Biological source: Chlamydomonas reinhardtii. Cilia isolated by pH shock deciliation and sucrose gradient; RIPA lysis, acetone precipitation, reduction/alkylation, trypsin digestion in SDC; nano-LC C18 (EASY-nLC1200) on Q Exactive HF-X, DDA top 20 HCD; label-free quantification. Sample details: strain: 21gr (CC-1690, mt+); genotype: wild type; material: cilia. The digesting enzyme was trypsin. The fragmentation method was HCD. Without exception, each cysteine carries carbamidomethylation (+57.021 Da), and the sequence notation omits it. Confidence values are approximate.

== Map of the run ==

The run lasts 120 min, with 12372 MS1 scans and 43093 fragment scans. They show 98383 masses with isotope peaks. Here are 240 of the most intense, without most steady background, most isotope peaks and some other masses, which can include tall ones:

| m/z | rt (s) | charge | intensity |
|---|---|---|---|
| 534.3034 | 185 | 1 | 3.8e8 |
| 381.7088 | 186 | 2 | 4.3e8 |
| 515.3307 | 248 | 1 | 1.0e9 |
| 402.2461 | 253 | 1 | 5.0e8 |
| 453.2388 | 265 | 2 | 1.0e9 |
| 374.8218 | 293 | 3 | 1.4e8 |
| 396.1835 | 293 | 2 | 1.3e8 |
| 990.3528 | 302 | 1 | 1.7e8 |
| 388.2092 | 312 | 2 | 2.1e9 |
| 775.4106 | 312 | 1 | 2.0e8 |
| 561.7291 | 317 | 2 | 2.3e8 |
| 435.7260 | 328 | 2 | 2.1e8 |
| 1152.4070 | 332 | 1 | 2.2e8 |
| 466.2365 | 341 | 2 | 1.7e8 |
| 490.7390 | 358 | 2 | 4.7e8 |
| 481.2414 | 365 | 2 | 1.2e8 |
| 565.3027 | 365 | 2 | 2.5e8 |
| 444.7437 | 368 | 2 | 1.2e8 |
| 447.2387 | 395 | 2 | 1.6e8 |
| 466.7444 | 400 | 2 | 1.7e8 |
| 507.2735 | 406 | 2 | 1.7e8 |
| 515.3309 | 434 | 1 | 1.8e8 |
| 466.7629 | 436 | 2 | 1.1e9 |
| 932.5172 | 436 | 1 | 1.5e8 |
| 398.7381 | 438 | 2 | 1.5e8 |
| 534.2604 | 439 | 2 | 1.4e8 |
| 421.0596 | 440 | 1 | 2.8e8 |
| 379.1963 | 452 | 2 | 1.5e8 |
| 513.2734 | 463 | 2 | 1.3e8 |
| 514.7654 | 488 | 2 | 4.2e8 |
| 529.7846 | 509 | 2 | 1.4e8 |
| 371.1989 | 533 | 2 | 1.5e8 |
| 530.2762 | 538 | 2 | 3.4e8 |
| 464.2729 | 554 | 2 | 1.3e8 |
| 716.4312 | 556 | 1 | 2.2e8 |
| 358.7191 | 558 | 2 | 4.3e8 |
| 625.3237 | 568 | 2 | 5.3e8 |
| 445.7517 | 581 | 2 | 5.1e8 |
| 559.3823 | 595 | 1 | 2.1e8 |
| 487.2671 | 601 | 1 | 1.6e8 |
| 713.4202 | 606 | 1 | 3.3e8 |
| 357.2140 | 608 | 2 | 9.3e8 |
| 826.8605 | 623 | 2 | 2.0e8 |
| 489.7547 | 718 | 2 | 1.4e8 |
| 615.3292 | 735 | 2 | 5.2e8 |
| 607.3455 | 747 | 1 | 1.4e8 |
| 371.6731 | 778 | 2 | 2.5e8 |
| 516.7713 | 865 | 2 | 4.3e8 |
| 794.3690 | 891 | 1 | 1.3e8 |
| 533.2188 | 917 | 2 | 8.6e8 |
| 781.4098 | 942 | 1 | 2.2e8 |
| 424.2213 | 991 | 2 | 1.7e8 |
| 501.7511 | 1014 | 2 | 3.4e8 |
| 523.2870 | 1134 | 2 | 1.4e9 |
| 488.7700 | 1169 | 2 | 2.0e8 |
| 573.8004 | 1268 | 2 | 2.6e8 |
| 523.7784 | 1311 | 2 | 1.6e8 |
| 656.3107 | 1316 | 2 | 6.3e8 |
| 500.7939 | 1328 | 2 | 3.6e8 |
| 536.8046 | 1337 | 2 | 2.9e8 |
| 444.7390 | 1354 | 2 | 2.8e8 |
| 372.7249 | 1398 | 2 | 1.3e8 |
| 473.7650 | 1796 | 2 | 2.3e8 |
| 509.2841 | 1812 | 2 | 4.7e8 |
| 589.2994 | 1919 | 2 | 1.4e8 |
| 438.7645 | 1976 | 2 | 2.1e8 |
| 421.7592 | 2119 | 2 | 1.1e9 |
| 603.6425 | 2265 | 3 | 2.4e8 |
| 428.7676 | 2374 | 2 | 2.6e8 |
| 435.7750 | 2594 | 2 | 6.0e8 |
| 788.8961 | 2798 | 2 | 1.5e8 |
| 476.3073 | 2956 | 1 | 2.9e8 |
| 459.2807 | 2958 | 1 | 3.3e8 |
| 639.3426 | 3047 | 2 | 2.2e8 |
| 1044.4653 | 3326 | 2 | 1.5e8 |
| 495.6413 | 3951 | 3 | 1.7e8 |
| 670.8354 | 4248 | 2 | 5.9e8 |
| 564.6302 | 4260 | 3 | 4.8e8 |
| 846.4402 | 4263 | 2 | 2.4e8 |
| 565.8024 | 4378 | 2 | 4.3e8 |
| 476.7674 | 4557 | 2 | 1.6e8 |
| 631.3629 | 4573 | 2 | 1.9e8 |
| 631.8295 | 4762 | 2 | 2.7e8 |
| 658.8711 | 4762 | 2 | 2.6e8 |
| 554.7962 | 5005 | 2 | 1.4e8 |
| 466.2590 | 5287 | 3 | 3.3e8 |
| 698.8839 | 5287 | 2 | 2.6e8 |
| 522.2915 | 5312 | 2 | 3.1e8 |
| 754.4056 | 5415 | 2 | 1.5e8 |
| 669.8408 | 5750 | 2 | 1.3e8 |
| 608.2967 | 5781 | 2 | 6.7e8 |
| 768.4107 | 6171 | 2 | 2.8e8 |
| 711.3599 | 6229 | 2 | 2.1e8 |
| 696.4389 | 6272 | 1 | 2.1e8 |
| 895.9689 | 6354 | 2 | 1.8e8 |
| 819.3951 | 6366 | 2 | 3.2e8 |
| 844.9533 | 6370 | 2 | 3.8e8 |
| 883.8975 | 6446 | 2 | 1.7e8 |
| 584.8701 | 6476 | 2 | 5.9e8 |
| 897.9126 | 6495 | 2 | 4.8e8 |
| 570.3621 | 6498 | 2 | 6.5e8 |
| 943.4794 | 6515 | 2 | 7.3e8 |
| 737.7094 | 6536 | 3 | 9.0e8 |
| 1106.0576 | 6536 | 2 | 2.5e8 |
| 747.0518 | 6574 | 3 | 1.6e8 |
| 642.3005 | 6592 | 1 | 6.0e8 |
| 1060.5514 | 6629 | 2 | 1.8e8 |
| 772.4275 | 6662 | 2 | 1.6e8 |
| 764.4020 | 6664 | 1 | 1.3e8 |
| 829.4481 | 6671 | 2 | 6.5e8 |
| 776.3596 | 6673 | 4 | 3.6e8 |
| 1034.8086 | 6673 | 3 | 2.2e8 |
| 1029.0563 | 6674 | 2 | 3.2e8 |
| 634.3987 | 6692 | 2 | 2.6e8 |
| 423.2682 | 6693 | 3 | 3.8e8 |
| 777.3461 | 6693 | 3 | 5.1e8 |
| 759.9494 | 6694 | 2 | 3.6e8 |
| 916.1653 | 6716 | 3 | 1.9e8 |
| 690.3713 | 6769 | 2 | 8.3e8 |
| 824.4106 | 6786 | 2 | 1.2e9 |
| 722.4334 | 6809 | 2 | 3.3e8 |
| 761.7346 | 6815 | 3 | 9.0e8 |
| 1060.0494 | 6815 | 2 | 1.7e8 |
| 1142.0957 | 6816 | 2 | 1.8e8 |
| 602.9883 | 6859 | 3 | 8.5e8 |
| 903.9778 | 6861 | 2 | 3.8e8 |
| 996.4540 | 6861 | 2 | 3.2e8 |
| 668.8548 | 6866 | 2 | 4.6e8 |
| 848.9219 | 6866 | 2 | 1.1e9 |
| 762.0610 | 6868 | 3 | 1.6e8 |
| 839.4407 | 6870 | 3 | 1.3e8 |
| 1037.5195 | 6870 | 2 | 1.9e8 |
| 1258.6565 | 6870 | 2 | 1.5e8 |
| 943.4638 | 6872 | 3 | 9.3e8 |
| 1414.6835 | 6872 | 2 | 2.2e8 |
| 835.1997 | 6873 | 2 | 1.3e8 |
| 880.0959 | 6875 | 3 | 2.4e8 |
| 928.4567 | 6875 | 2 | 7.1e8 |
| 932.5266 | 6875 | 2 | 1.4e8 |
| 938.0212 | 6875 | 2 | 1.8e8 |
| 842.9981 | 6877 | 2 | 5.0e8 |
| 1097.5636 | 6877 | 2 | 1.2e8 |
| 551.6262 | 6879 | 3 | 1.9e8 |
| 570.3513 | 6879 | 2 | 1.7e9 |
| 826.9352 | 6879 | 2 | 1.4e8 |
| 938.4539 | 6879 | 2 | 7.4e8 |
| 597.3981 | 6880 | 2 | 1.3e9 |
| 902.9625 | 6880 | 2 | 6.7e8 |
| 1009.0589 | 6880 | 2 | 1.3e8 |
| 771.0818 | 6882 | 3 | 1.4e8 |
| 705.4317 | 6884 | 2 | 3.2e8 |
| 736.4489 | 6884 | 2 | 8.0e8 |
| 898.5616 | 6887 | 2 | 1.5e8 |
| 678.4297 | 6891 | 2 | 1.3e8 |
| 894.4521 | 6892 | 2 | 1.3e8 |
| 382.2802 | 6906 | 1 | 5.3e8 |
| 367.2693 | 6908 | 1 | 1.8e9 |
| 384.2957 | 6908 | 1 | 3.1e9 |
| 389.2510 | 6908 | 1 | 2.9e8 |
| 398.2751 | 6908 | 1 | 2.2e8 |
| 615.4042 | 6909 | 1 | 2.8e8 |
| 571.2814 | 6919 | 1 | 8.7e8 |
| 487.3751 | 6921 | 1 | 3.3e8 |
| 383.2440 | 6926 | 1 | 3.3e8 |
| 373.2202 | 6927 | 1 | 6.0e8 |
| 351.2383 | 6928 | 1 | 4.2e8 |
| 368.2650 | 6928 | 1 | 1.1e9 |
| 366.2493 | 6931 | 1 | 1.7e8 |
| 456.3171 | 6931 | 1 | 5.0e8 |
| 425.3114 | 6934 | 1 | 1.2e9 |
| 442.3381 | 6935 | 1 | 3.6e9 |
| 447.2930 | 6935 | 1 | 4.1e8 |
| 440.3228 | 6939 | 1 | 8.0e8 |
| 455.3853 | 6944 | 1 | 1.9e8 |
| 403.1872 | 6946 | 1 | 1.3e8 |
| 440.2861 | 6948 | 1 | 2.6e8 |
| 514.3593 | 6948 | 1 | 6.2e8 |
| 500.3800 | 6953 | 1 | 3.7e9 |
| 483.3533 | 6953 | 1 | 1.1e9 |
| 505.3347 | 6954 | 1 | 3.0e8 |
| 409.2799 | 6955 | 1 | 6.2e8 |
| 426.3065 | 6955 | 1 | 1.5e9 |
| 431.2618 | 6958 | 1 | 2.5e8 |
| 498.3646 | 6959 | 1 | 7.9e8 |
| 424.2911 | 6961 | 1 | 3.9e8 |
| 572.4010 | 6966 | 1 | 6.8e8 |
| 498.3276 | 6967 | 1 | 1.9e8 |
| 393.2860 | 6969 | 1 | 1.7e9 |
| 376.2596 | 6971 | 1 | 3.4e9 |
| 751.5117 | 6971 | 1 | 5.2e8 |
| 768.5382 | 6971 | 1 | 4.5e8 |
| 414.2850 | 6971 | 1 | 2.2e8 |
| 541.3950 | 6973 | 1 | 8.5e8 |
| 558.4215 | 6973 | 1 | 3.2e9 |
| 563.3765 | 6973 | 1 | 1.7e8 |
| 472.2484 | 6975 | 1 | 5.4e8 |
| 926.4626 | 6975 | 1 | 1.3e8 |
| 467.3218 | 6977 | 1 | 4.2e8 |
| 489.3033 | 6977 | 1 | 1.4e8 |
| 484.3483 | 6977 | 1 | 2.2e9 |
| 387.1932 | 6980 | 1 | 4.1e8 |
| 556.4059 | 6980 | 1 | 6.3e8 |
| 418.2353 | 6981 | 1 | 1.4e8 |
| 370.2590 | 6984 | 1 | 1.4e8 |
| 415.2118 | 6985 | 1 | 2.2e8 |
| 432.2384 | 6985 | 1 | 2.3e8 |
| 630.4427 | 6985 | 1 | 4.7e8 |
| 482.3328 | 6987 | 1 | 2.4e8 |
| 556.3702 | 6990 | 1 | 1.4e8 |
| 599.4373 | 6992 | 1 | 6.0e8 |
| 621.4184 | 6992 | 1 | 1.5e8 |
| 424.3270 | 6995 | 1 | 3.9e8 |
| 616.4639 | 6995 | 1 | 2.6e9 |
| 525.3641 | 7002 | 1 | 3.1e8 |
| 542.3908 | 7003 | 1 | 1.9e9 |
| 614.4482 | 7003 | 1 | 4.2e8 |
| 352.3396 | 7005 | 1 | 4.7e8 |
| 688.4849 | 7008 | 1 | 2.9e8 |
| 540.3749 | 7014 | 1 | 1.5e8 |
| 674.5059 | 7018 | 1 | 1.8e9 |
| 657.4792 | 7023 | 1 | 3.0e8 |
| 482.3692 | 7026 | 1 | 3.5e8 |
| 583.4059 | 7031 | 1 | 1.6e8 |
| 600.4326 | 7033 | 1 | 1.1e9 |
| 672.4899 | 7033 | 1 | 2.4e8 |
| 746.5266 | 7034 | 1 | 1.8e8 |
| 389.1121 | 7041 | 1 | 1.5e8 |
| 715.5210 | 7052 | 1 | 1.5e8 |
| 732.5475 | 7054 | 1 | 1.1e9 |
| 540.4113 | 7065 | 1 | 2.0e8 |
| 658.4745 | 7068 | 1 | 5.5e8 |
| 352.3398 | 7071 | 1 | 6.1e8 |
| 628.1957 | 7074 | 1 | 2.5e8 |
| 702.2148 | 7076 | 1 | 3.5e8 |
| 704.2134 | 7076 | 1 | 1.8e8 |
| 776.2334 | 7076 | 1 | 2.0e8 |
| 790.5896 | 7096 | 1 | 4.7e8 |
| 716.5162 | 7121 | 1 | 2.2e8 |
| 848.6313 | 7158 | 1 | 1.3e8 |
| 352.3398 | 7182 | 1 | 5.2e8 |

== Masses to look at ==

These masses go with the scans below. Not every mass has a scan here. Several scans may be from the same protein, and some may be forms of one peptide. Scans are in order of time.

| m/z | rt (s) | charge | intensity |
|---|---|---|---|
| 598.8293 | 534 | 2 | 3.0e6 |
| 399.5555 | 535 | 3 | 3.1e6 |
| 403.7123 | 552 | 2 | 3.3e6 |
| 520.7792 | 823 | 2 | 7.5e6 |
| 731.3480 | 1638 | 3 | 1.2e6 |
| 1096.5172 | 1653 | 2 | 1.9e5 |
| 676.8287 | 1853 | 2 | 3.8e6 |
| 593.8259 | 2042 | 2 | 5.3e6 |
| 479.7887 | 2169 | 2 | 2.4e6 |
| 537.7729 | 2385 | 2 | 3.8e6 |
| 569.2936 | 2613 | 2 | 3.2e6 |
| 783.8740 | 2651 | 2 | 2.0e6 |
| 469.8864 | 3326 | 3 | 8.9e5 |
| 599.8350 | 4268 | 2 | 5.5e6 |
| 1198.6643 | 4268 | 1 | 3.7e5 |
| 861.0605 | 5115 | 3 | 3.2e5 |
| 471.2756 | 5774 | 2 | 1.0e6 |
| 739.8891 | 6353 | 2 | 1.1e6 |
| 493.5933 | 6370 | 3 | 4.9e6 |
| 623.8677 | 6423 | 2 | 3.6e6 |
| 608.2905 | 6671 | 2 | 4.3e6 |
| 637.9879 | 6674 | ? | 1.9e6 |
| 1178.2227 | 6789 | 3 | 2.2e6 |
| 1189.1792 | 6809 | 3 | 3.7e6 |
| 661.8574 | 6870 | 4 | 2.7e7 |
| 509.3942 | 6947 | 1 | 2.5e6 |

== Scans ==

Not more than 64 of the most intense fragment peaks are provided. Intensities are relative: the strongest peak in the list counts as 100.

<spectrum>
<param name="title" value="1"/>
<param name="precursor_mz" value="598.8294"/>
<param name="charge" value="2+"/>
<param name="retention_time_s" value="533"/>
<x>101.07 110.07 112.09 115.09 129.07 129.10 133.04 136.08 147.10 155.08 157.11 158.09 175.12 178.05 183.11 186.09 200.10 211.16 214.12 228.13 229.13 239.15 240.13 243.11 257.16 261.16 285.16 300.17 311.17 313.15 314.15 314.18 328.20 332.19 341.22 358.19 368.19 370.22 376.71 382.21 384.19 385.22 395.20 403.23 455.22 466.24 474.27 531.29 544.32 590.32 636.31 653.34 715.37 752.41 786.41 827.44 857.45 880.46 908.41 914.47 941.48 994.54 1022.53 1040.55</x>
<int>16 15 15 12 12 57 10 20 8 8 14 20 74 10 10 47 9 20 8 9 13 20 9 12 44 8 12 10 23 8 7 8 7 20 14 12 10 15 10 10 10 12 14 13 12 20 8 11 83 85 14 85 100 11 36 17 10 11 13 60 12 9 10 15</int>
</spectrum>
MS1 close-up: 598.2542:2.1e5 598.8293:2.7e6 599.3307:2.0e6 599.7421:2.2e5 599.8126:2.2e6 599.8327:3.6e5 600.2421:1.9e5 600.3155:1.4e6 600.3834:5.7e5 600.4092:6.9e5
Marked peaks:
| m/z | ion |
|---|---|
| 101.07 | immonium Q |
| 112.09 | immonium R-NH3 |
| 157.11 | y1-H2O |
| 158.09 | y1-NH3 |
| 175.12 | y1 |
| 229.13 | y2-NH3 |
| 239.15 | b2-NH3 |
| 300.17 | y3-NH3 |
| 311.17 | VNP internal |
| 368.19 | b7-NH3^2 |
| 370.22 | b3 |
| 376.71 | b7^2 |
| 382.21 | VNPA internal |
| 544.32 | y5 |
| 590.32 | parent-NH3^2 |
| 636.31 | b6-NH3 |
| 653.34 | b6 |
| 752.41 | b7 |
| 827.44 | y8 |
| 880.46 | b8 |
| 941.48 | y9 |
| 994.54 | a10 |
| 1022.53 | b10 |
| 1040.55 | y10 |
Best match: RVNPADVQAAR [99%]
From: Dynein regulatory complex subunit 3 (DRC3, A8IVX2)

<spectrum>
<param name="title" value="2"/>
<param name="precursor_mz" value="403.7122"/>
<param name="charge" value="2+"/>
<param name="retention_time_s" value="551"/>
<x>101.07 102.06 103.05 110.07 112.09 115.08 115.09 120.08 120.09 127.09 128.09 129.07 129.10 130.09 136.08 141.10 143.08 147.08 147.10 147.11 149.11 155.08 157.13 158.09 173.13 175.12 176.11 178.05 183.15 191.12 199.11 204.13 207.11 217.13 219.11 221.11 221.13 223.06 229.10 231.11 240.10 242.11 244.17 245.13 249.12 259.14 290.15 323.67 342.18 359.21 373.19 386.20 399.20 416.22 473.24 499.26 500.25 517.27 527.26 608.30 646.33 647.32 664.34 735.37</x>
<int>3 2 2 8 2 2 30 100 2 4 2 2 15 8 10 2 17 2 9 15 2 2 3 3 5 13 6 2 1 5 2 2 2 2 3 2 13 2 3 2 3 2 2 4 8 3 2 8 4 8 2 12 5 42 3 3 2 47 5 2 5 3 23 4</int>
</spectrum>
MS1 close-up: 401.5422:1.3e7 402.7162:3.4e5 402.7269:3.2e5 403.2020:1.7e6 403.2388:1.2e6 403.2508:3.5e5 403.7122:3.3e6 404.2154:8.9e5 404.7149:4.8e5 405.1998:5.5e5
Marked peaks:
| m/z | ion |
|---|---|
| 112.09 | immonium R-NH3 |
| 115.09 | a2 |
| 120.08 | immonium F |
| 127.09 | GP-CO internal |
| 143.08 | b2 |
| 155.08 | GP internal |
| 158.09 | y1-NH3 |
| 175.12 | y1 |
| 191.12 | AF-CO internal |
| 219.11 | AF internal |
| 221.13 | FT-CO internal |
| 231.11 | FT-H2O internal |
| 242.11 | GPS internal |
| 249.12 | FT internal |
| 259.14 | y5^2 |
| 290.15 | b3 |
| 323.67 | y6-H2O^2 |
| 342.18 | y3-NH3 |
| 359.21 | y3 |
| 373.19 | b4-H2O |
| 399.20 | y4-NH3 |
| 416.22 | y4 |
| 499.26 | y5-H2O |
| 500.25 | y5-NH3 |
| 517.27 | y5 |
| 527.26 | b6-H2O |
| 646.33 | y6-H2O |
| 664.34 | y6 |
| 735.37 | y7 |
Best match: AAFTGPSR [99%]
From: Uncharacterized protein (CHLRE_09g409600v5, A0A2K3DFJ1)

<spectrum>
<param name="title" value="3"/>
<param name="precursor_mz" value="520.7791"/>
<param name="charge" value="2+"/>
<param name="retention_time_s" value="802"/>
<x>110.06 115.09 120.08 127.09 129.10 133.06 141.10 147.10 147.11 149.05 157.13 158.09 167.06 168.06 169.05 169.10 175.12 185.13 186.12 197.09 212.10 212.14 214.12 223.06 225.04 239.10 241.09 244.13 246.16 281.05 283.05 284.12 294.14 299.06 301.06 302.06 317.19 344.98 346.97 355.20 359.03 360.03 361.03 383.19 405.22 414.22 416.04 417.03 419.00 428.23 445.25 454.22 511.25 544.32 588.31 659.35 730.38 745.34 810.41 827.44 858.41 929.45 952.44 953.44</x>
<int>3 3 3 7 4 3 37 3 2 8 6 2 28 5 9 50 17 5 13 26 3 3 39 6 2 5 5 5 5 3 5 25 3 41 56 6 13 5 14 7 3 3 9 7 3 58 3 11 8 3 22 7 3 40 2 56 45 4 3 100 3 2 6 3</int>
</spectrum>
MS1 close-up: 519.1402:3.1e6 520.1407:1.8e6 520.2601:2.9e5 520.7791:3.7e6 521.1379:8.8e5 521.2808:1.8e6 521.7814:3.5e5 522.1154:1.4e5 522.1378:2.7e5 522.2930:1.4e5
Relative to scan 1, this peptide measures about 156.10 Da lighter. The peaks in common include that scan's y1, y5 and y8. Moved by the same mass: that scan's b3 to 214.12 (b2 here).
Marked peaks:
| m/z | ion |
|---|---|
| 141.10 | PA-CO internal |
| 158.09 | y1-NH3 |
| 169.10 | PA internal |
| 175.12 | y1 |
| 186.12 | a2 |
| 197.09 | b2-NH3 |
| 212.10 | NP internal |
| 214.12 | b2 |
| 246.16 | y2 |
| 284.12 | PAD internal |
| 294.14 | b3-NH3 |
| 317.19 | y3 |
| 383.19 | PADV internal |
| 405.22 | y8-H2O^2 |
| 414.22 | y8^2 |
| 428.23 | y4-NH3 |
| 445.25 | y4 |
| 511.25 | PADVQ internal |
| 544.32 | y5 |
| 659.35 | y6 |
| 730.38 | y7 |
| 810.41 | y8-NH3 |
| 827.44 | y8 |
Best match: VNPADVQAAR [99%]
From: Dynein regulatory complex subunit 3 (DRC3, A8IVX2)

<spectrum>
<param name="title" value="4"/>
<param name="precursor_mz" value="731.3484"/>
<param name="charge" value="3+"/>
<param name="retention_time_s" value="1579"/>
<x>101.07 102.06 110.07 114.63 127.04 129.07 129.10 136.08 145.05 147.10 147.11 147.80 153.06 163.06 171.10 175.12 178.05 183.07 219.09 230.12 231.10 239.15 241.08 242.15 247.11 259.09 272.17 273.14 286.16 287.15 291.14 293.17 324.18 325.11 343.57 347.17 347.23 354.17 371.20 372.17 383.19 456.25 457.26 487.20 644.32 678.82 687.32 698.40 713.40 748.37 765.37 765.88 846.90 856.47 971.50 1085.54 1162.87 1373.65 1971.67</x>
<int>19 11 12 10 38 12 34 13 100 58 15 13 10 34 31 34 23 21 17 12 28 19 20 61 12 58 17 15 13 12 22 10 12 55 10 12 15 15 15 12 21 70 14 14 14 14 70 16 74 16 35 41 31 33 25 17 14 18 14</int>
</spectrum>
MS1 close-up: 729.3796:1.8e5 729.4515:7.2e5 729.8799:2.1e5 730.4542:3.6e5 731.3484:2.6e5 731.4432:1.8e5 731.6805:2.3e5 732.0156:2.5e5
Marked peaks:
| m/z | ion |
|---|---|
| 101.07 | immonium Q |
| 102.06 | a1 |
| 136.08 | immonium Y |
| 171.10 | y3-H2O^2 |
| 175.12 | y1 |
| 231.10 | a2 |
| 241.08 | b2-H2O |
| 259.09 | b2 |
| 272.17 | y2 |
| 354.17 | b3-H2O |
| 372.17 | b3 |
| 456.25 | y4 |
| 678.82 | y13-NH3^2 |
| 687.32 | y13^2 |
| 698.40 | y6 |
| 765.37 | y15^2 |
| 765.88 | y15^2 isotope |
| 846.90 | y16^2 |
| 856.47 | y8 |
| 971.50 | y9 |
| 1085.54 | y10 |
| 1373.65 | y13 |
Best match: EELQYGVSNSNDGTNKPSPR [99%]
From: Uncharacterized protein (CHLRE_11g468850v5, A0A2K3D882)

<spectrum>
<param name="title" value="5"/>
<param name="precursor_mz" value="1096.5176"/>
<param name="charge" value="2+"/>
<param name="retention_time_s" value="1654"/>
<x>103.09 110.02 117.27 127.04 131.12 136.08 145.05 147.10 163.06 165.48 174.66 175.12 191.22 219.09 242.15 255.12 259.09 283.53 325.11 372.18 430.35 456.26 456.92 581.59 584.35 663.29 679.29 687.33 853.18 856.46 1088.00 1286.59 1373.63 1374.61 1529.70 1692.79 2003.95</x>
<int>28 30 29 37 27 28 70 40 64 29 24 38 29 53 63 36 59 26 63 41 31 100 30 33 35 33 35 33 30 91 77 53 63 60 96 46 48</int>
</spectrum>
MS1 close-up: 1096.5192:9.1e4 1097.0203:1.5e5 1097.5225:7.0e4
Same neutral mass as scan 4, in a different charge state. Shared peaks include scan 4's b2, b3, y1, y4, y8, y13 and y13^2.
Marked peaks:
| m/z | ion |
|---|---|
| 136.08 | immonium Y |
| 175.12 | y1 |
| 242.15 | LQ internal |
| 259.09 | b2 |
| 372.18 | b3 |
| 456.26 | y4 |
| 584.35 | y5 |
| 663.29 | b5 |
| 687.33 | y13^2 |
| 856.46 | y8 |
| 1088.00 | parent-NH3^2 |
| 1286.59 | y12 |
| 1373.63 | y13 |
| 1529.70 | y15 |
| 1692.79 | y16 |
Best match: EELQYGVSNSNDGTNKPSPR [99%]
From: Uncharacterized protein (CHLRE_11g468850v5, A0A2K3D882)

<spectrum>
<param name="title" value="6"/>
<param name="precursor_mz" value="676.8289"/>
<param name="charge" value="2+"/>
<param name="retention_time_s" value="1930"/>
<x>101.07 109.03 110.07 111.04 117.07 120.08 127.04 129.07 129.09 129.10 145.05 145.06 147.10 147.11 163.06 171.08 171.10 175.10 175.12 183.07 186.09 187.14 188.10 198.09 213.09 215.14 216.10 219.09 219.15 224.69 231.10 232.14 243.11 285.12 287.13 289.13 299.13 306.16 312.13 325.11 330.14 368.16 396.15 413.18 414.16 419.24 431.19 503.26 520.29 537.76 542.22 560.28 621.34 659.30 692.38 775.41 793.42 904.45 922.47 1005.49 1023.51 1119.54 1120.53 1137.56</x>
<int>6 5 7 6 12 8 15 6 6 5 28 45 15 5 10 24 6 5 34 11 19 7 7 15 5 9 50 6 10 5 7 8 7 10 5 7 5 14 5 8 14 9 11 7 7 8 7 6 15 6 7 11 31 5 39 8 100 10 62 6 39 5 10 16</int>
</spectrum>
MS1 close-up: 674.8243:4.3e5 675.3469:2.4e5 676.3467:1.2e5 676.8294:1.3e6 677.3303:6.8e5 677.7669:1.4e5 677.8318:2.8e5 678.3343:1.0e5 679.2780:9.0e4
Marked peaks:
| m/z | ion |
|---|---|
| 101.07 | GA-CO internal |
| 117.07 | a2 |
| 129.07 | GA internal |
| 145.06 | b2 |
| 175.12 | y1 |
| 186.09 | AN internal |
| 187.14 | TL-CO internal |
| 188.10 | a3 |
| 198.09 | b3-H2O |
| 213.09 | TE-H2O internal |
| 215.14 | TL internal |
| 216.10 | b3 |
| 231.10 | TE internal |
| 243.11 | GAN internal |
| 287.13 | ANT internal |
| 289.13 | y2-NH3 |
| 306.16 | y2 |
| 312.13 | b4-H2O |
| 330.14 | b4 |
| 413.18 | b5-H2O |
| 414.16 | b5-NH3 |
| 419.24 | y3 |
| 431.19 | b5 |
| 520.29 | y4 |
| 542.22 | b6-H2O |
| 560.28 | y10-H2O^2 |
| 621.34 | y5 |
| 692.38 | y6 |
| 775.41 | y7-H2O |
| 793.42 | y7 |
| 904.45 | y8-H2O |
| 922.47 | y8 |
| 1023.51 | y9 |
| 1119.54 | y10-H2O |
| 1120.53 | y10-NH3 |
| 1137.56 | y10 |
Best match: SGANTETATTLMR [99%]
From: Uncharacterized protein (CHLRE_11g468850v5, A0A2K3D882)

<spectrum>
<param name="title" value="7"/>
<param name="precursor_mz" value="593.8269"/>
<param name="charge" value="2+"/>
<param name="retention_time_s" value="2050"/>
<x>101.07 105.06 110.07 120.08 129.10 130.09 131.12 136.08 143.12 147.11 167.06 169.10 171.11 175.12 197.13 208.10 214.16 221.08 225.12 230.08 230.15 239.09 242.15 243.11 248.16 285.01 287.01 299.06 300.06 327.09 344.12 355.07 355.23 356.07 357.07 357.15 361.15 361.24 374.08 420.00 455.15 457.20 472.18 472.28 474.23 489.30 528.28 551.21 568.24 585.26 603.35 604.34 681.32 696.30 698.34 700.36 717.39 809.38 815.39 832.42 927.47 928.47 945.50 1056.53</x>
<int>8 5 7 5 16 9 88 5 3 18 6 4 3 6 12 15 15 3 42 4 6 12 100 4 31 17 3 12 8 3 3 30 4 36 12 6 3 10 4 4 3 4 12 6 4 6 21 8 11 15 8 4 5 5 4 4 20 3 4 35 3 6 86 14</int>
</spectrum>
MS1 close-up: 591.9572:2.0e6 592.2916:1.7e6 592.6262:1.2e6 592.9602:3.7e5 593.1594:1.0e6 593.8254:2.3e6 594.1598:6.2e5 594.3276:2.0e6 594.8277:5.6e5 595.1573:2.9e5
Marked peaks:
| m/z | ion |
|---|---|
| 101.07 | immonium Q |
| 129.10 | y1-H2O |
| 130.09 | y1-NH3 |
| 147.11 | y1 |
| 214.16 | a2 |
| 225.12 | b2-NH3 |
| 230.08 | DN internal |
| 230.15 | y2-H2O |
| 242.15 | b2 |
| 243.11 | NQ internal |
| 248.16 | y2 |
| 344.12 | DNN internal |
| 355.23 | b3 |
| 357.15 | NNQ internal |
| 361.24 | y3 |
| 457.20 | LDNN internal |
| 472.18 | DNNQ internal |
| 472.28 | y4-NH3 |
| 489.30 | y4 |
| 528.28 | y9-H2O^2 |
| 603.35 | y5 |
| 681.32 | b6-NH3 |
| 698.34 | b6 |
| 700.36 | y6-NH3 |
| 717.39 | y6 |
| 809.38 | b7-NH3 |
| 815.39 | y7-NH3 |
| 832.42 | y7 |
| 928.47 | y8-NH3 |
| 945.50 | y8 |
| 1056.53 | y9-NH3 |
Best match: LQLDNNQITK [99%]
From: Dynein regulatory complex subunit 3 (DRC3, A8IVX2)

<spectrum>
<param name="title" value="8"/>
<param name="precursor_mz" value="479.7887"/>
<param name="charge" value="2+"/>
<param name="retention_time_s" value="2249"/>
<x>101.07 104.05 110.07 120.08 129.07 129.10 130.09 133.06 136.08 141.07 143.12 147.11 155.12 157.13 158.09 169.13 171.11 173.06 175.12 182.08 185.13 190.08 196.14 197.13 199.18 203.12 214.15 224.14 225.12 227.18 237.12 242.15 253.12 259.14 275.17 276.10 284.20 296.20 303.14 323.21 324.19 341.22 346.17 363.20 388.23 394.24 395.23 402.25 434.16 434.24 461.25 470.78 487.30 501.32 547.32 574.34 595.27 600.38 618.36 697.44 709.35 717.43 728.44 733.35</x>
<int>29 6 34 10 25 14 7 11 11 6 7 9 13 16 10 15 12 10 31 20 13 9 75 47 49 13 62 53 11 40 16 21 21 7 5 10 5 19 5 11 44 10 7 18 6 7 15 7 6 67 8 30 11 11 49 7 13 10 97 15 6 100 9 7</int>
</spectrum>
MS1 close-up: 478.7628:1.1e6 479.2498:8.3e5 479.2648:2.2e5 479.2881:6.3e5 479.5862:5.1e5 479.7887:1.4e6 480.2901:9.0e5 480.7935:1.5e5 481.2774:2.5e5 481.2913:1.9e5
Marked peaks:
| m/z | ion |
|---|---|
| 101.07 | a1 |
| 143.12 | VA-CO internal |
| 157.13 | AL-CO internal |
| 158.09 | y1-NH3 |
| 171.11 | VA internal |
| 175.12 | y1 |
| 185.13 | AL internal |
| 214.15 | a2 |
| 224.14 | b2-H2O |
| 225.12 | b2-NH3 |
| 242.15 | b2 |
| 259.14 | y2-NH3 |
| 284.20 | LVA internal |
| 323.21 | b3-H2O |
| 324.19 | b3-NH3 |
| 341.22 | b3 |
| 346.17 | y3-NH3 |
| 363.20 | y3 |
| 394.24 | b4-H2O |
| 395.23 | b4-NH3 |
| 434.24 | y4 |
| 470.78 | parent-H2O^2 |
| 547.32 | y5 |
| 618.36 | y6 |
| 717.43 | y7 |
Best match: QLVALASTR [99%]
From: Uncharacterized protein (CHLRE_11g468850v5, A0A2K3D882)

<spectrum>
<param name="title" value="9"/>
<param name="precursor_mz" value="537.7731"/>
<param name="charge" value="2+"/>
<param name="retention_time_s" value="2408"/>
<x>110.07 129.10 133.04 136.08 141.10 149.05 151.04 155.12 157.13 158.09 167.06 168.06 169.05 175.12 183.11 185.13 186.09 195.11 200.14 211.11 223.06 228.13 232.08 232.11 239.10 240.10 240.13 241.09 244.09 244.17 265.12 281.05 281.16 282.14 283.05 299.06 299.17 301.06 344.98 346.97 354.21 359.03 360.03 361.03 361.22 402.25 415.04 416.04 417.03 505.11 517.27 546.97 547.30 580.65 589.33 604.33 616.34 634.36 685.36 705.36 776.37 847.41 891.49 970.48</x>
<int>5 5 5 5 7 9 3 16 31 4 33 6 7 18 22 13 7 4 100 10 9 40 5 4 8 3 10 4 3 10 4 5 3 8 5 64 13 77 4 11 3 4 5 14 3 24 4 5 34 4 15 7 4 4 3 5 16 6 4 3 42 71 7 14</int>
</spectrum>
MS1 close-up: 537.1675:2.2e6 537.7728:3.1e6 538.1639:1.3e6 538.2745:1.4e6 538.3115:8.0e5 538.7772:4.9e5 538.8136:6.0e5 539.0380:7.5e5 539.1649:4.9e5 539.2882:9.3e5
Marked peaks:
| m/z | ion |
|---|---|
| 133.04 | immonium C(cam) |
| 157.13 | LA-CO internal |
| 158.09 | y1-NH3 |
| 175.12 | y1 |
| 185.13 | LA internal |
| 200.14 | a2 |
| 211.11 | b2-NH3 |
| 228.13 | b2 |
| 232.08 | AC internal |
| 281.16 | b3-H2O |
| 282.14 | b3-NH3 |
| 299.17 | b3 |
| 402.25 | y3 |
| 517.27 | y4 |
| 616.34 | y5 |
| 776.37 | y6 |
| 847.41 | y7 |
Best match: NLACVDNLR [99%]
From: Dynein regulatory complex subunit 3 (DRC3, A8IVX2)

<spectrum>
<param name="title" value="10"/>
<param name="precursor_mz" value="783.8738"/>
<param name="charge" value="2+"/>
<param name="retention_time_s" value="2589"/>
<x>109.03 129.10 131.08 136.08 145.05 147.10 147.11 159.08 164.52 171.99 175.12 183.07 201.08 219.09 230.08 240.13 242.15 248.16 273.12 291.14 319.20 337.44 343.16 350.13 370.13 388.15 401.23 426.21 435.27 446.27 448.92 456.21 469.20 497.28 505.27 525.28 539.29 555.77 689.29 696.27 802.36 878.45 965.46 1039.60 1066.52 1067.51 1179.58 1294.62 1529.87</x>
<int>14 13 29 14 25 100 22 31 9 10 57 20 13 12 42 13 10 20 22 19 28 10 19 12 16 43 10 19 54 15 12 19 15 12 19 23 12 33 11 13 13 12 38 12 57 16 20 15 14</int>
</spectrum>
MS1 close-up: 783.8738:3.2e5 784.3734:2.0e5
Marked peaks:
| m/z | ion |
|---|---|
| 129.10 | y1-H2O |
| 131.08 | a2 |
| 147.11 | y1 |
| 159.08 | b2 |
| 248.16 | y2 |
| 273.12 | b3 |
| 319.20 | y3 |
| 343.16 | NDL internal |
| 370.13 | b4-H2O |
| 388.15 | b4 |
| 505.27 | y4 |
| 965.46 | y9 |
| 1066.52 | y10 |
| 1179.58 | y11 |
| 1294.62 | y12 |
Best match: SANDLTSSNATWATK [99%]
From: Dynein regulatory complex subunit 3 (DRC3, A8IVX2)

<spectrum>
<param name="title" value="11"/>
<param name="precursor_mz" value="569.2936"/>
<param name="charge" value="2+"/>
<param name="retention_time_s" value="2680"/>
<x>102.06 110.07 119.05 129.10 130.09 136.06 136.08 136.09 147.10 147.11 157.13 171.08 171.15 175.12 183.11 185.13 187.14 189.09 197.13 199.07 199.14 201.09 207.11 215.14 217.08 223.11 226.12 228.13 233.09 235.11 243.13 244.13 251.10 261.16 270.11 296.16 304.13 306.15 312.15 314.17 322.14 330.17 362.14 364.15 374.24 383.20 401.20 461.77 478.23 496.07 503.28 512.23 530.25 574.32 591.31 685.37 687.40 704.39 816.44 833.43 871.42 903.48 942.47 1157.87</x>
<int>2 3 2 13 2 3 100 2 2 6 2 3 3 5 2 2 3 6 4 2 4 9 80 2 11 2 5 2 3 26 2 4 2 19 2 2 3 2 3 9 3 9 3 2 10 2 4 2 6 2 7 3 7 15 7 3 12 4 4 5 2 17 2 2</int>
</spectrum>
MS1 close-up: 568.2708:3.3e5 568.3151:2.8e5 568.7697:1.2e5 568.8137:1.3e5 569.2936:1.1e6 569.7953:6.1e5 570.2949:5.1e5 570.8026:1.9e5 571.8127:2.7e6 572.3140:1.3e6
Marked peaks:
| m/z | ion |
|---|---|
| 102.06 | immonium E |
| 129.10 | y1-H2O |
| 130.09 | y1-NH3 |
| 136.08 | immonium Y |
| 147.11 | y1 |
| 157.13 | LA-CO internal |
| 185.13 | LA internal |
| 189.09 | SE-CO internal |
| 199.07 | SE-H2O internal |
| 201.09 | AE internal |
| 207.11 | a2 |
| 215.14 | EL-CO internal |
| 217.08 | SE internal |
| 223.11 | YS-CO internal |
| 228.13 | IN internal |
| 233.09 | YS-H2O internal |
| 235.11 | b2 |
| 243.13 | EL internal |
| 244.13 | y2-NH3 |
| 251.10 | YS internal |
| 261.16 | y2 |
| 296.16 | ELA-H2O internal |
| 304.13 | b3-H2O |
| 312.15 | SEL-H2O internal |
| 314.17 | ELA internal |
| 322.14 | b3 |
| 330.17 | SEL internal |
| 374.24 | y3 |
| 401.20 | SELA internal |
| 503.28 | y4 |
| 574.32 | y5 |
| 687.40 | y6 |
| 816.44 | y7 |
| 903.48 | y8 |
Best match: AYSELAEINK [99%]
From: Dynein regulatory complex subunit 3 (DRC3, A8IVX2)

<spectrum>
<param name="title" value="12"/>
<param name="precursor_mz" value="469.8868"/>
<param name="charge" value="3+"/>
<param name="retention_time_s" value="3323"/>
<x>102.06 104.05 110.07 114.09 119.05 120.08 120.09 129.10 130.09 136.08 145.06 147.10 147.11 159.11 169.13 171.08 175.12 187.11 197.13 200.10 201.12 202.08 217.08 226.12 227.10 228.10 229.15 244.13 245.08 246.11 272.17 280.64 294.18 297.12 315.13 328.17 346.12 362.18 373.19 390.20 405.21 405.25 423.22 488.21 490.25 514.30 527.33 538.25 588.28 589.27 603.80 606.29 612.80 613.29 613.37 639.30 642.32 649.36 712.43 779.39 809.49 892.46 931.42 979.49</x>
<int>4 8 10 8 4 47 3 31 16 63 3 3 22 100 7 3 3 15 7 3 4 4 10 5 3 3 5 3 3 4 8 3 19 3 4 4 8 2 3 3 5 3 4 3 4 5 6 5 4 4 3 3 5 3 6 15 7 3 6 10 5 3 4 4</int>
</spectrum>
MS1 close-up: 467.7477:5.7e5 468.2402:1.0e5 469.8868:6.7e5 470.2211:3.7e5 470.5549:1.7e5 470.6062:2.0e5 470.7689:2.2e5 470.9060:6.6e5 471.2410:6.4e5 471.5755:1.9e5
Marked peaks:
| m/z | ion |
|---|---|
| 102.06 | immonium E |
| 120.08 | immonium F |
| 129.10 | y1-H2O |
| 130.09 | y1-NH3 |
| 136.08 | immonium Y |
| 147.11 | y1 |
| 226.12 | b2-H2O |
| 227.10 | b2-NH3 |
| 244.13 | b2 |
| 294.18 | y2 |
| 346.12 | TDE internal |
| 373.19 | b3-H2O |
| 405.21 | y3-H2O |
| 423.22 | y3 |
| 488.21 | b4-NH3 |
| 538.25 | y4 |
| 588.28 | b5-H2O |
| 606.29 | b5 |
| 639.30 | y5 |
Best match: DKFNTYTDEFK [99%]
From: Dynein regulatory complex subunit 3 (DRC3, A8IVX2)
Probable co-eluting peptide: MPVVIEPR [z=2] - y1 175.12, y2 272.17, b3 328.17, y4 514.30, y5 613.37, y7 809.49

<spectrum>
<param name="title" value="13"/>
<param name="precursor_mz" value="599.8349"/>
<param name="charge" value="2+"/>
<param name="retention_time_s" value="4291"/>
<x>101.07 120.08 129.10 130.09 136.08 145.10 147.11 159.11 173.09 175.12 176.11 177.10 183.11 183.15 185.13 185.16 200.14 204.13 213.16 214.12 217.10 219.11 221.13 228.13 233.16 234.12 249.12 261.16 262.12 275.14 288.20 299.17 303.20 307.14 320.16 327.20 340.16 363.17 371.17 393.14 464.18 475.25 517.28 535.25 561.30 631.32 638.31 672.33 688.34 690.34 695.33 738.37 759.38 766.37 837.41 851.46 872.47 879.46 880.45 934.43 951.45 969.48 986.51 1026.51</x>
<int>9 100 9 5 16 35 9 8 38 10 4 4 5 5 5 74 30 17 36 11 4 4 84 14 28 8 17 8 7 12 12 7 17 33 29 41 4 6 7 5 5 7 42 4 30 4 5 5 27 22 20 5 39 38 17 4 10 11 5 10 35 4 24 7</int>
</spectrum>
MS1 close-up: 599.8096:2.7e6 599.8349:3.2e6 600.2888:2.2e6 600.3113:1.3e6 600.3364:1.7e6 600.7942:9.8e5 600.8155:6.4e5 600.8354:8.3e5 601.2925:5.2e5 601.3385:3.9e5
Marked peaks:
| m/z | ion |
|---|---|
| 129.10 | y1-H2O |
| 130.09 | y1-NH3 |
| 147.11 | y1 |
| 185.16 | a2 |
| 213.16 | b2 |
| 299.17 | NLA internal |
| 307.14 | y2 |
| 327.20 | b3 |
| 340.16 | AGNP internal |
| 371.17 | PIC internal |
| 517.28 | y4 |
| 631.32 | y5 |
| 688.34 | y6 |
| 759.38 | y7 |
| 872.47 | y8 |
| 969.48 | y9-NH3 |
| 986.51 | y9 |
Best match: LVNLAGNPICK [99%]
From: Dynein regulatory complex subunit 3 (DRC3, A8IVX2)
Probable co-eluting peptide: TAFIAGYGDVGK [z=2] - b2 173.09, y2 204.13, y3 303.20, b3 320.16, y5 475.25, b6 561.30, y6 638.31, y7 695.33, y8 766.37, y9 879.46

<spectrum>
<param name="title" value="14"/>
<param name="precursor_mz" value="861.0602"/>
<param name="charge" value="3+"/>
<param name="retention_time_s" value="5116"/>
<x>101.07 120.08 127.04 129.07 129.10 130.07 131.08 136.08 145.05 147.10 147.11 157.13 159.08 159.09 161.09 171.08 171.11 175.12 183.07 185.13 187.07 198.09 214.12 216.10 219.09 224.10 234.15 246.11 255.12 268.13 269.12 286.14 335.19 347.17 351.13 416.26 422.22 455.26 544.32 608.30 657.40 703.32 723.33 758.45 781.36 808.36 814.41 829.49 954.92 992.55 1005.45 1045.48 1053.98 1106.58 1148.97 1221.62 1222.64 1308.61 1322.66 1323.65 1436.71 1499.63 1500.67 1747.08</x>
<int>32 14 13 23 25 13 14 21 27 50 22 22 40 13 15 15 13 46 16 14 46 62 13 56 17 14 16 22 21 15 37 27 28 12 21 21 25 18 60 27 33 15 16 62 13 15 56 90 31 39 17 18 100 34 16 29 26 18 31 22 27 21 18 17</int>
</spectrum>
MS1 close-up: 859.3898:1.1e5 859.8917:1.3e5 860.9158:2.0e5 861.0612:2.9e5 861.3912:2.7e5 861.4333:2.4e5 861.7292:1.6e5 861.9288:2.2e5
Marked peaks:
| m/z | ion |
|---|---|
| 101.07 | a2 |
| 129.07 | b2 |
| 129.10 | y1-H2O |
| 136.08 | immonium Y |
| 147.11 | y1 |
| 159.09 | immonium W |
| 198.09 | b3-H2O |
| 216.10 | b3 |
| 234.15 | y2 |
| 246.11 | SAS internal |
| 268.13 | STP-H2O internal |
| 269.12 | b4-H2O |
| 286.14 | STP internal |
| 335.19 | y3 |
| 422.22 | y4 |
| 608.30 | y5 |
| 723.33 | y6 |
| 781.36 | y13^2 |
| 954.92 | y16^2 |
| 1005.45 | y17^2 |
| 1045.48 | y18-NH3^2 |
| 1053.98 | y18^2 |
| 1308.61 | y11 |
Best match: GASASTPTSEMPRPNYPNDWSTSK [99%]
From: Uncharacterized protein (CHLRE_09g409600v5, A0A2K3DFJ1)

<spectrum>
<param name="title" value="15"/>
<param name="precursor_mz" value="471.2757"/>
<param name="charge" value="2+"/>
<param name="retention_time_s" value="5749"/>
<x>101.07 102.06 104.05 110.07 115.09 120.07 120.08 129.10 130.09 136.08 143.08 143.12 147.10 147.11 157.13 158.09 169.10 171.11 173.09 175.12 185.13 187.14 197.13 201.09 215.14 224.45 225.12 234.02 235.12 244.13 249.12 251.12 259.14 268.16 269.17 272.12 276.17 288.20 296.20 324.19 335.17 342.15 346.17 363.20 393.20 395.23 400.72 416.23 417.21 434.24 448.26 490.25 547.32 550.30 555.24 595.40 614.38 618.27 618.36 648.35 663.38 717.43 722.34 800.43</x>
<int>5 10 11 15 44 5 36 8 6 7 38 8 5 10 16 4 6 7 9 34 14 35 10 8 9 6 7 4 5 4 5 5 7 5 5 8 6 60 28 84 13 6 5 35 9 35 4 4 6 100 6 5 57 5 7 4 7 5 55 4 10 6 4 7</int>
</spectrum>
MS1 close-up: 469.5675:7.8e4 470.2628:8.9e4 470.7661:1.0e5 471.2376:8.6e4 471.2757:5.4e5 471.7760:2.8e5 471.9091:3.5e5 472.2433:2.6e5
Relative to scan 8, this peptide measures about 17.03 Da lighter. Shared peaks include scan 8's y1, y3, y4, y5, y6 and y7. Moved by the same mass: that scan's b2 to 225.12, b3 to 324.19.
Marked peaks:
| m/z | ion |
|---|---|
| 101.07 | immonium Q |
| 143.12 | VA-CO internal |
| 157.13 | AL-CO internal |
| 158.09 | y1-NH3 |
| 171.11 | VA internal |
| 175.12 | y1 |
| 185.13 | AL internal |
| 197.13 | a2 |
| 225.12 | b2 |
| 259.14 | y2-NH3 |
| 276.17 | y2 |
| 296.20 | a3 |
| 324.19 | b3 |
| 346.17 | y3-NH3 |
| 363.20 | y3 |
| 395.23 | b4 |
| 416.23 | y4-H2O |
| 417.21 | y4-NH3 |
| 434.24 | y4 |
| 547.32 | y5 |
| 618.36 | y6 |
| 717.43 | y7 |
Best match: [-17.0265]-QLVALASTR [99%]
From: Uncharacterized protein (CHLRE_11g468850v5, A0A2K3D882)

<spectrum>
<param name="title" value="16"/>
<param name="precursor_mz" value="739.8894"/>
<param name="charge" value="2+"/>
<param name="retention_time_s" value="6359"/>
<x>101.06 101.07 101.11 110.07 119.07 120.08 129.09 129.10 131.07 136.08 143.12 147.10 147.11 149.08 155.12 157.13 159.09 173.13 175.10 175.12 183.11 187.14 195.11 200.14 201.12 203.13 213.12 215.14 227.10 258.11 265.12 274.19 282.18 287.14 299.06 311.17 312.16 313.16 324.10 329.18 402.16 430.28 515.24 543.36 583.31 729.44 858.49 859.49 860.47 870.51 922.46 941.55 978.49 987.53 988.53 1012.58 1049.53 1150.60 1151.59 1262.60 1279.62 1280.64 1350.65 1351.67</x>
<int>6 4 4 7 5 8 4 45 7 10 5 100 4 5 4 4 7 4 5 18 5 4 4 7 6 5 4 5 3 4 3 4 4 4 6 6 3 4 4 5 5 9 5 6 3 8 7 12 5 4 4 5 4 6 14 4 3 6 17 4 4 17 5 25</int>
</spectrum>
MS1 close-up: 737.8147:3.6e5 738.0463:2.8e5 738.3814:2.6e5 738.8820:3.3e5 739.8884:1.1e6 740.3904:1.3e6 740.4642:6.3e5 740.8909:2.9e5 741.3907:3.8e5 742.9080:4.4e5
Marked peaks:
| m/z | ion |
|---|---|
| 101.11 | a1 |
| 136.08 | immonium Y |
| 159.09 | immonium W |
| 175.12 | y1 |
| 183.11 | b2-NH3 |
| 200.14 | b2 |
| 274.19 | y2 |
| 311.17 | b3-H2O |
| 312.16 | b3-NH3 |
| 329.18 | b3 |
| 430.28 | y4 |
| 543.36 | y5 |
| 729.44 | y6 |
| 858.49 | y7 |
| 987.53 | y8 |
| 1150.60 | y9 |
| 1262.60 | y10-NH3 |
| 1279.62 | y10 |
Best match: KAEYEEWLGVVR [99%]
From: Dynein regulatory complex subunit 3 (DRC3, A8IVX2)

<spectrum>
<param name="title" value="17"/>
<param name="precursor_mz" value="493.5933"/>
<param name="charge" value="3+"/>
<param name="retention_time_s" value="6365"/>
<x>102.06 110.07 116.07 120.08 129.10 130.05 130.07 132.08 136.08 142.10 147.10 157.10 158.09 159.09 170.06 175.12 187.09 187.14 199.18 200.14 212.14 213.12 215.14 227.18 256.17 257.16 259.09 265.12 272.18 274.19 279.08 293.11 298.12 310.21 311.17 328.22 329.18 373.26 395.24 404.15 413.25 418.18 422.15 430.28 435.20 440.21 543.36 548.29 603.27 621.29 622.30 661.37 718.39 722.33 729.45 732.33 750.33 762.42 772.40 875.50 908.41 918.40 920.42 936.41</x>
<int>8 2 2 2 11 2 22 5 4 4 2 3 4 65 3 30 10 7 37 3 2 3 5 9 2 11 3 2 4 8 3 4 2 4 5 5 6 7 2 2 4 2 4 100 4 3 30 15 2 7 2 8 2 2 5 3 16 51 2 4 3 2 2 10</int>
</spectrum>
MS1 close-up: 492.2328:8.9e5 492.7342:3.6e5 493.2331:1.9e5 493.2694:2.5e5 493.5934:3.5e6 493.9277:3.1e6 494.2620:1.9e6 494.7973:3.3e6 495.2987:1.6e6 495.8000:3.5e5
The same neutral mass as scan 16, in a different charge state and at about the same time. Shared peaks include scan 16's b2, b3, y1, y2, y4 and y5.
Marked peaks:
| m/z | ion |
|---|---|
| 102.06 | immonium E |
| 129.10 | GV-CO internal |
| 136.08 | immonium Y |
| 157.10 | GV internal |
| 158.09 | y1-NH3 |
| 159.09 | immonium W |
| 175.12 | y1 |
| 200.14 | b2 |
| 256.17 | GVV internal |
| 257.16 | y2-NH3 |
| 259.09 | EE internal |
| 265.12 | EY-CO internal |
| 274.19 | y2 |
| 293.11 | EY internal |
| 311.17 | b3-H2O |
| 329.18 | b3 |
| 373.26 | y3 |
| 404.15 | EYE-H2O internal |
| 413.25 | y4-NH3 |
| 422.15 | EYE internal |
| 430.28 | y4 |
| 543.36 | y5 |
| 603.27 | b5-H2O |
| 621.29 | b5 |
| 722.33 | a6 |
| 750.33 | b6 |
| 918.40 | b7-H2O |
| 936.41 | b7 |
Best match: KAEYEEWLGVVR [99%]
From: Dynein regulatory complex subunit 3 (DRC3, A8IVX2)

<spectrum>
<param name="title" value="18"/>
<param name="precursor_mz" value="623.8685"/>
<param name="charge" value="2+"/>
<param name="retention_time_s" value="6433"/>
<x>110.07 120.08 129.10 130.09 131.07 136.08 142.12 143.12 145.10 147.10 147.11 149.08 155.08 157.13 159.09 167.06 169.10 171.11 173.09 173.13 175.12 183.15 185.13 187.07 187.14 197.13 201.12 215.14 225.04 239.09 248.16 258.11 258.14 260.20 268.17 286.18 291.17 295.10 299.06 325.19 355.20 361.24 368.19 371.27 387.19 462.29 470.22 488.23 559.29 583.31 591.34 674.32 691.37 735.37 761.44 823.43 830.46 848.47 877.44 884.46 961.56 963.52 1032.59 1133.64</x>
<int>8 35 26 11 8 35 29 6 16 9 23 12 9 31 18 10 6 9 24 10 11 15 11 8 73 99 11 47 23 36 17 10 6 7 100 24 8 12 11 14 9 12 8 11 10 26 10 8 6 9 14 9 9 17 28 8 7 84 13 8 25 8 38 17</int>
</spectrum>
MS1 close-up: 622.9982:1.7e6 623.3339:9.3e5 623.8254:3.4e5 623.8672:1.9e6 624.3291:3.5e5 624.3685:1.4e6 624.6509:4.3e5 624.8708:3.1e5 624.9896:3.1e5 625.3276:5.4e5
Marked peaks:
| m/z | ion |
|---|---|
| 129.10 | y1-H2O |
| 130.09 | y1-NH3 |
| 143.12 | GL-CO internal |
| 145.10 | TA-CO internal |
| 147.11 | y1 |
| 155.08 | TA-H2O internal |
| 157.13 | AI-CO internal |
| 171.11 | GL internal |
| 173.09 | TA internal |
| 173.13 | IS-CO internal |
| 185.13 | AI internal |
| 187.14 | a2 |
| 197.13 | b2-H2O |
| 201.12 | IS internal |
| 215.14 | b2 |
| 248.16 | y2 |
| 258.14 | ISG internal |
| 268.17 | b3-H2O |
| 286.18 | b3 |
| 361.24 | y3 |
| 387.19 | SGLE internal |
| 462.29 | y4 |
| 591.34 | y5 |
| 761.44 | y7 |
| 830.46 | y8-H2O |
| 848.47 | y8 |
| 961.56 | y9 |
| 1032.59 | y10 |
| 1133.64 | y11 |
Best match: ITAISGLETLTK [99%]
From: Dynein regulatory complex subunit 3 (DRC3, A8IVX2)

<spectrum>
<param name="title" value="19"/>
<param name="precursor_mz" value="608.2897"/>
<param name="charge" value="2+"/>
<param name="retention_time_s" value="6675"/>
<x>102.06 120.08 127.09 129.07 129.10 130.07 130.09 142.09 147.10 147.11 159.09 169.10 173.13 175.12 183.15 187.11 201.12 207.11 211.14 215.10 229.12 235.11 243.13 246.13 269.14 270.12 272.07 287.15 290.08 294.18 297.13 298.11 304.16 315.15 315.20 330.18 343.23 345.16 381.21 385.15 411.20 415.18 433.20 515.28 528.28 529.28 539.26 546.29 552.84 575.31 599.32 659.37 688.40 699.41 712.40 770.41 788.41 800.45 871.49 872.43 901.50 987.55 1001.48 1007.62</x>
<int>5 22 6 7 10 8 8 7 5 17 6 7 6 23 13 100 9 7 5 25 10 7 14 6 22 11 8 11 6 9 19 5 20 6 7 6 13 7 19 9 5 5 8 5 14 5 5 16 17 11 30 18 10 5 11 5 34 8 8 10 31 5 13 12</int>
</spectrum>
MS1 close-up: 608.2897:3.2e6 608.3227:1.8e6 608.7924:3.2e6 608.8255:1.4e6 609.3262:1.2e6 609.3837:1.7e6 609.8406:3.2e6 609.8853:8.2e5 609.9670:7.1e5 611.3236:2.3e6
Marked peaks:
| m/z | ion |
|---|---|
| 102.06 | immonium E |
| 120.08 | immonium F |
| 129.10 | y1-H2O |
| 130.09 | y1-NH3 |
| 147.11 | y1 |
| 187.11 | a2 |
| 215.10 | b2 |
| 294.18 | y2 |
| 345.16 | CLA internal |
| 381.21 | y3 |
| 528.28 | y4 |
| 599.32 | y5 |
| 712.40 | y6 |
| 872.43 | y7 |
| 1001.48 | y8 |
Best match: DVECLAFSFK [99%]
From: Dynein regulatory complex subunit 3 (DRC3, A8IVX2)

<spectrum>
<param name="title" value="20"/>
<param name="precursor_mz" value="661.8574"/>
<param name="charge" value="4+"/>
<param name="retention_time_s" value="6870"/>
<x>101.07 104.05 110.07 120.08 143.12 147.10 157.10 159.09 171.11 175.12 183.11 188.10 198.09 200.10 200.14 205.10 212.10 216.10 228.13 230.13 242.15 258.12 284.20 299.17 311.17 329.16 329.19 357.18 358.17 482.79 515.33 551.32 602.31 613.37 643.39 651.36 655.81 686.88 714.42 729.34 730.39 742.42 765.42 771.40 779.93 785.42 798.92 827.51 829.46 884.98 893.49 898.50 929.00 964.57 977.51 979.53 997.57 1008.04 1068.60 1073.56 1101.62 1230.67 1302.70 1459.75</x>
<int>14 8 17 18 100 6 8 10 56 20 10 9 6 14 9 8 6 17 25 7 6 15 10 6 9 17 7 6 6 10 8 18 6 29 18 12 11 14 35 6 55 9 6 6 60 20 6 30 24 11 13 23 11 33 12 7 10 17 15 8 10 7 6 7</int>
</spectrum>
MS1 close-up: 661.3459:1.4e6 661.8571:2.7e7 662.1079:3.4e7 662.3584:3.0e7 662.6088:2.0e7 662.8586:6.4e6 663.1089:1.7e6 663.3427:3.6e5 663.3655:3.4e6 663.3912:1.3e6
Marked peaks:
| m/z | ion |
|---|---|
| 101.07 | immonium Q |
| 104.05 | immonium M |
| 110.07 | immonium H |
| 143.12 | a2 |
| 171.11 | b2 |
| 175.12 | y1 |
| 188.10 | NT-CO internal |
| 198.09 | NT-H2O internal |
| 200.10 | AQ internal |
| 200.14 | LN-CO internal |
| 216.10 | NT internal |
| 228.13 | LN internal |
| 242.15 | LAG internal |
| 284.20 | b3 |
| 299.17 | AQV internal |
| 358.17 | GTAQ internal |
| 482.79 | y10^2 |
| 515.33 | y5 |
| 551.32 | y11^2 |
| 643.39 | y7 |
| 651.36 | y13^2 |
| 686.88 | y14^2 |
| 714.42 | y8 |
| 730.39 | y15^2 |
| 779.93 | y16^2 |
| 827.51 | y9 |
| 829.46 | y17^2 |
| 884.98 | y18-NH3^2 |
| 893.49 | y18^2 |
| 929.00 | y19^2 |
| 964.57 | y10 |
| 979.53 | y20^2 |
| 1008.04 | y21^2 |
| 1073.56 | y22^2 |
| 1101.62 | y11 |
| 1230.67 | y12 |
Best match: AVLNTMGTAQVVSAAEHHLAGAGALVR [99%]
From: Uncharacterized protein (CHLRE_11g468850v5, A0A2K3D882)

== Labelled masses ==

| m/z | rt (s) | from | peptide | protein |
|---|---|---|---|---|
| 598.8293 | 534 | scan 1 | RVNPADVQAAR | DRC3 |
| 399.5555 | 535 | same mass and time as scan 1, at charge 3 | RVNPADVQAAR | DRC3 |
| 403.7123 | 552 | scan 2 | AAFTGPSR | Uncharacterized protein (A0A2K3DFJ1) |
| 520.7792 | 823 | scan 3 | VNPADVQAAR | DRC3 |
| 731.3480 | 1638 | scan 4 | EELQYGVSNSNDGTNKPSPR | Uncharacterized protein (A0A2K3D882) |
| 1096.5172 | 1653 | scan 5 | EELQYGVSNSNDGTNKPSPR | Uncharacterized protein (A0A2K3D882) |
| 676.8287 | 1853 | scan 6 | SGANTETATTLMR | Uncharacterized protein (A0A2K3D882) |
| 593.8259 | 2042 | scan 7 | LQLDNNQITK | DRC3 |
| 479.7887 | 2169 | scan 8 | QLVALASTR | Uncharacterized protein (A0A2K3D882) |
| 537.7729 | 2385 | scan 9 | NLACVDNLR | DRC3 |
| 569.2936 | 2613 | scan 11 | AYSELAEINK | DRC3 |
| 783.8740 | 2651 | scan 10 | SANDLTSSNATWATK | DRC3 |
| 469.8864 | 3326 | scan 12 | DKFNTYTDEFK | DRC3 |
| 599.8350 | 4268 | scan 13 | LVNLAGNPICK | DRC3 |
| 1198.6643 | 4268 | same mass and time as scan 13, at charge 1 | LVNLAGNPICK | DRC3 |
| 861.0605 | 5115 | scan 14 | GASASTPTSEMPRPNYPNDWSTSK | Uncharacterized protein (A0A2K3DFJ1) |
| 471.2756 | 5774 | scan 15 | [-17.0265]-QLVALASTR | Uncharacterized protein (A0A2K3D882) |
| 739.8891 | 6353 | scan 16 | KAEYEEWLGVVR | DRC3 |
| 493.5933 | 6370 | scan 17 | KAEYEEWLGVVR | DRC3 |
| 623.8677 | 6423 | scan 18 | ITAISGLETLTK | DRC3 |
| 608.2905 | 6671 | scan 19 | DVECLAFSFK | DRC3 |
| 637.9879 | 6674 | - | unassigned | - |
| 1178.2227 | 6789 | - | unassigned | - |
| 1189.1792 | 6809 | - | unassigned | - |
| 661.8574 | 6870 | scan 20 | AVLNTMGTAQVVSAAEHHLAGAGALVR | Uncharacterized protein (A0A2K3D882) |
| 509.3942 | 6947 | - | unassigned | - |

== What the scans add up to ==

- Scans 1, 3, 7, 9, 10, 11, 12, 13, 16, 17, 18 and 19: 11 peptides of Dynein regulatory complex subunit 3 (DRC3, A8IVX2). These scans cover residues 46-64, 72-81, 101-112, 162-172, 194-204, 278-288, 299-310, 384-393 and 478-492 of its 524 residues.
- Scans 2 and 14: 2 peptides of Uncharacterized protein (CHLRE_09g409600v5, A0A2K3DFJ1). These scans cover residues 154-177 and 226-233 of its 278 residues.
- Scans 4, 5, 6, 8, 15 and 20: 4 peptides of Uncharacterized protein (CHLRE_11g468850v5, A0A2K3D882). These scans cover residues 17-36, 40-66, 102-114 and 139-147 of its 150 residues.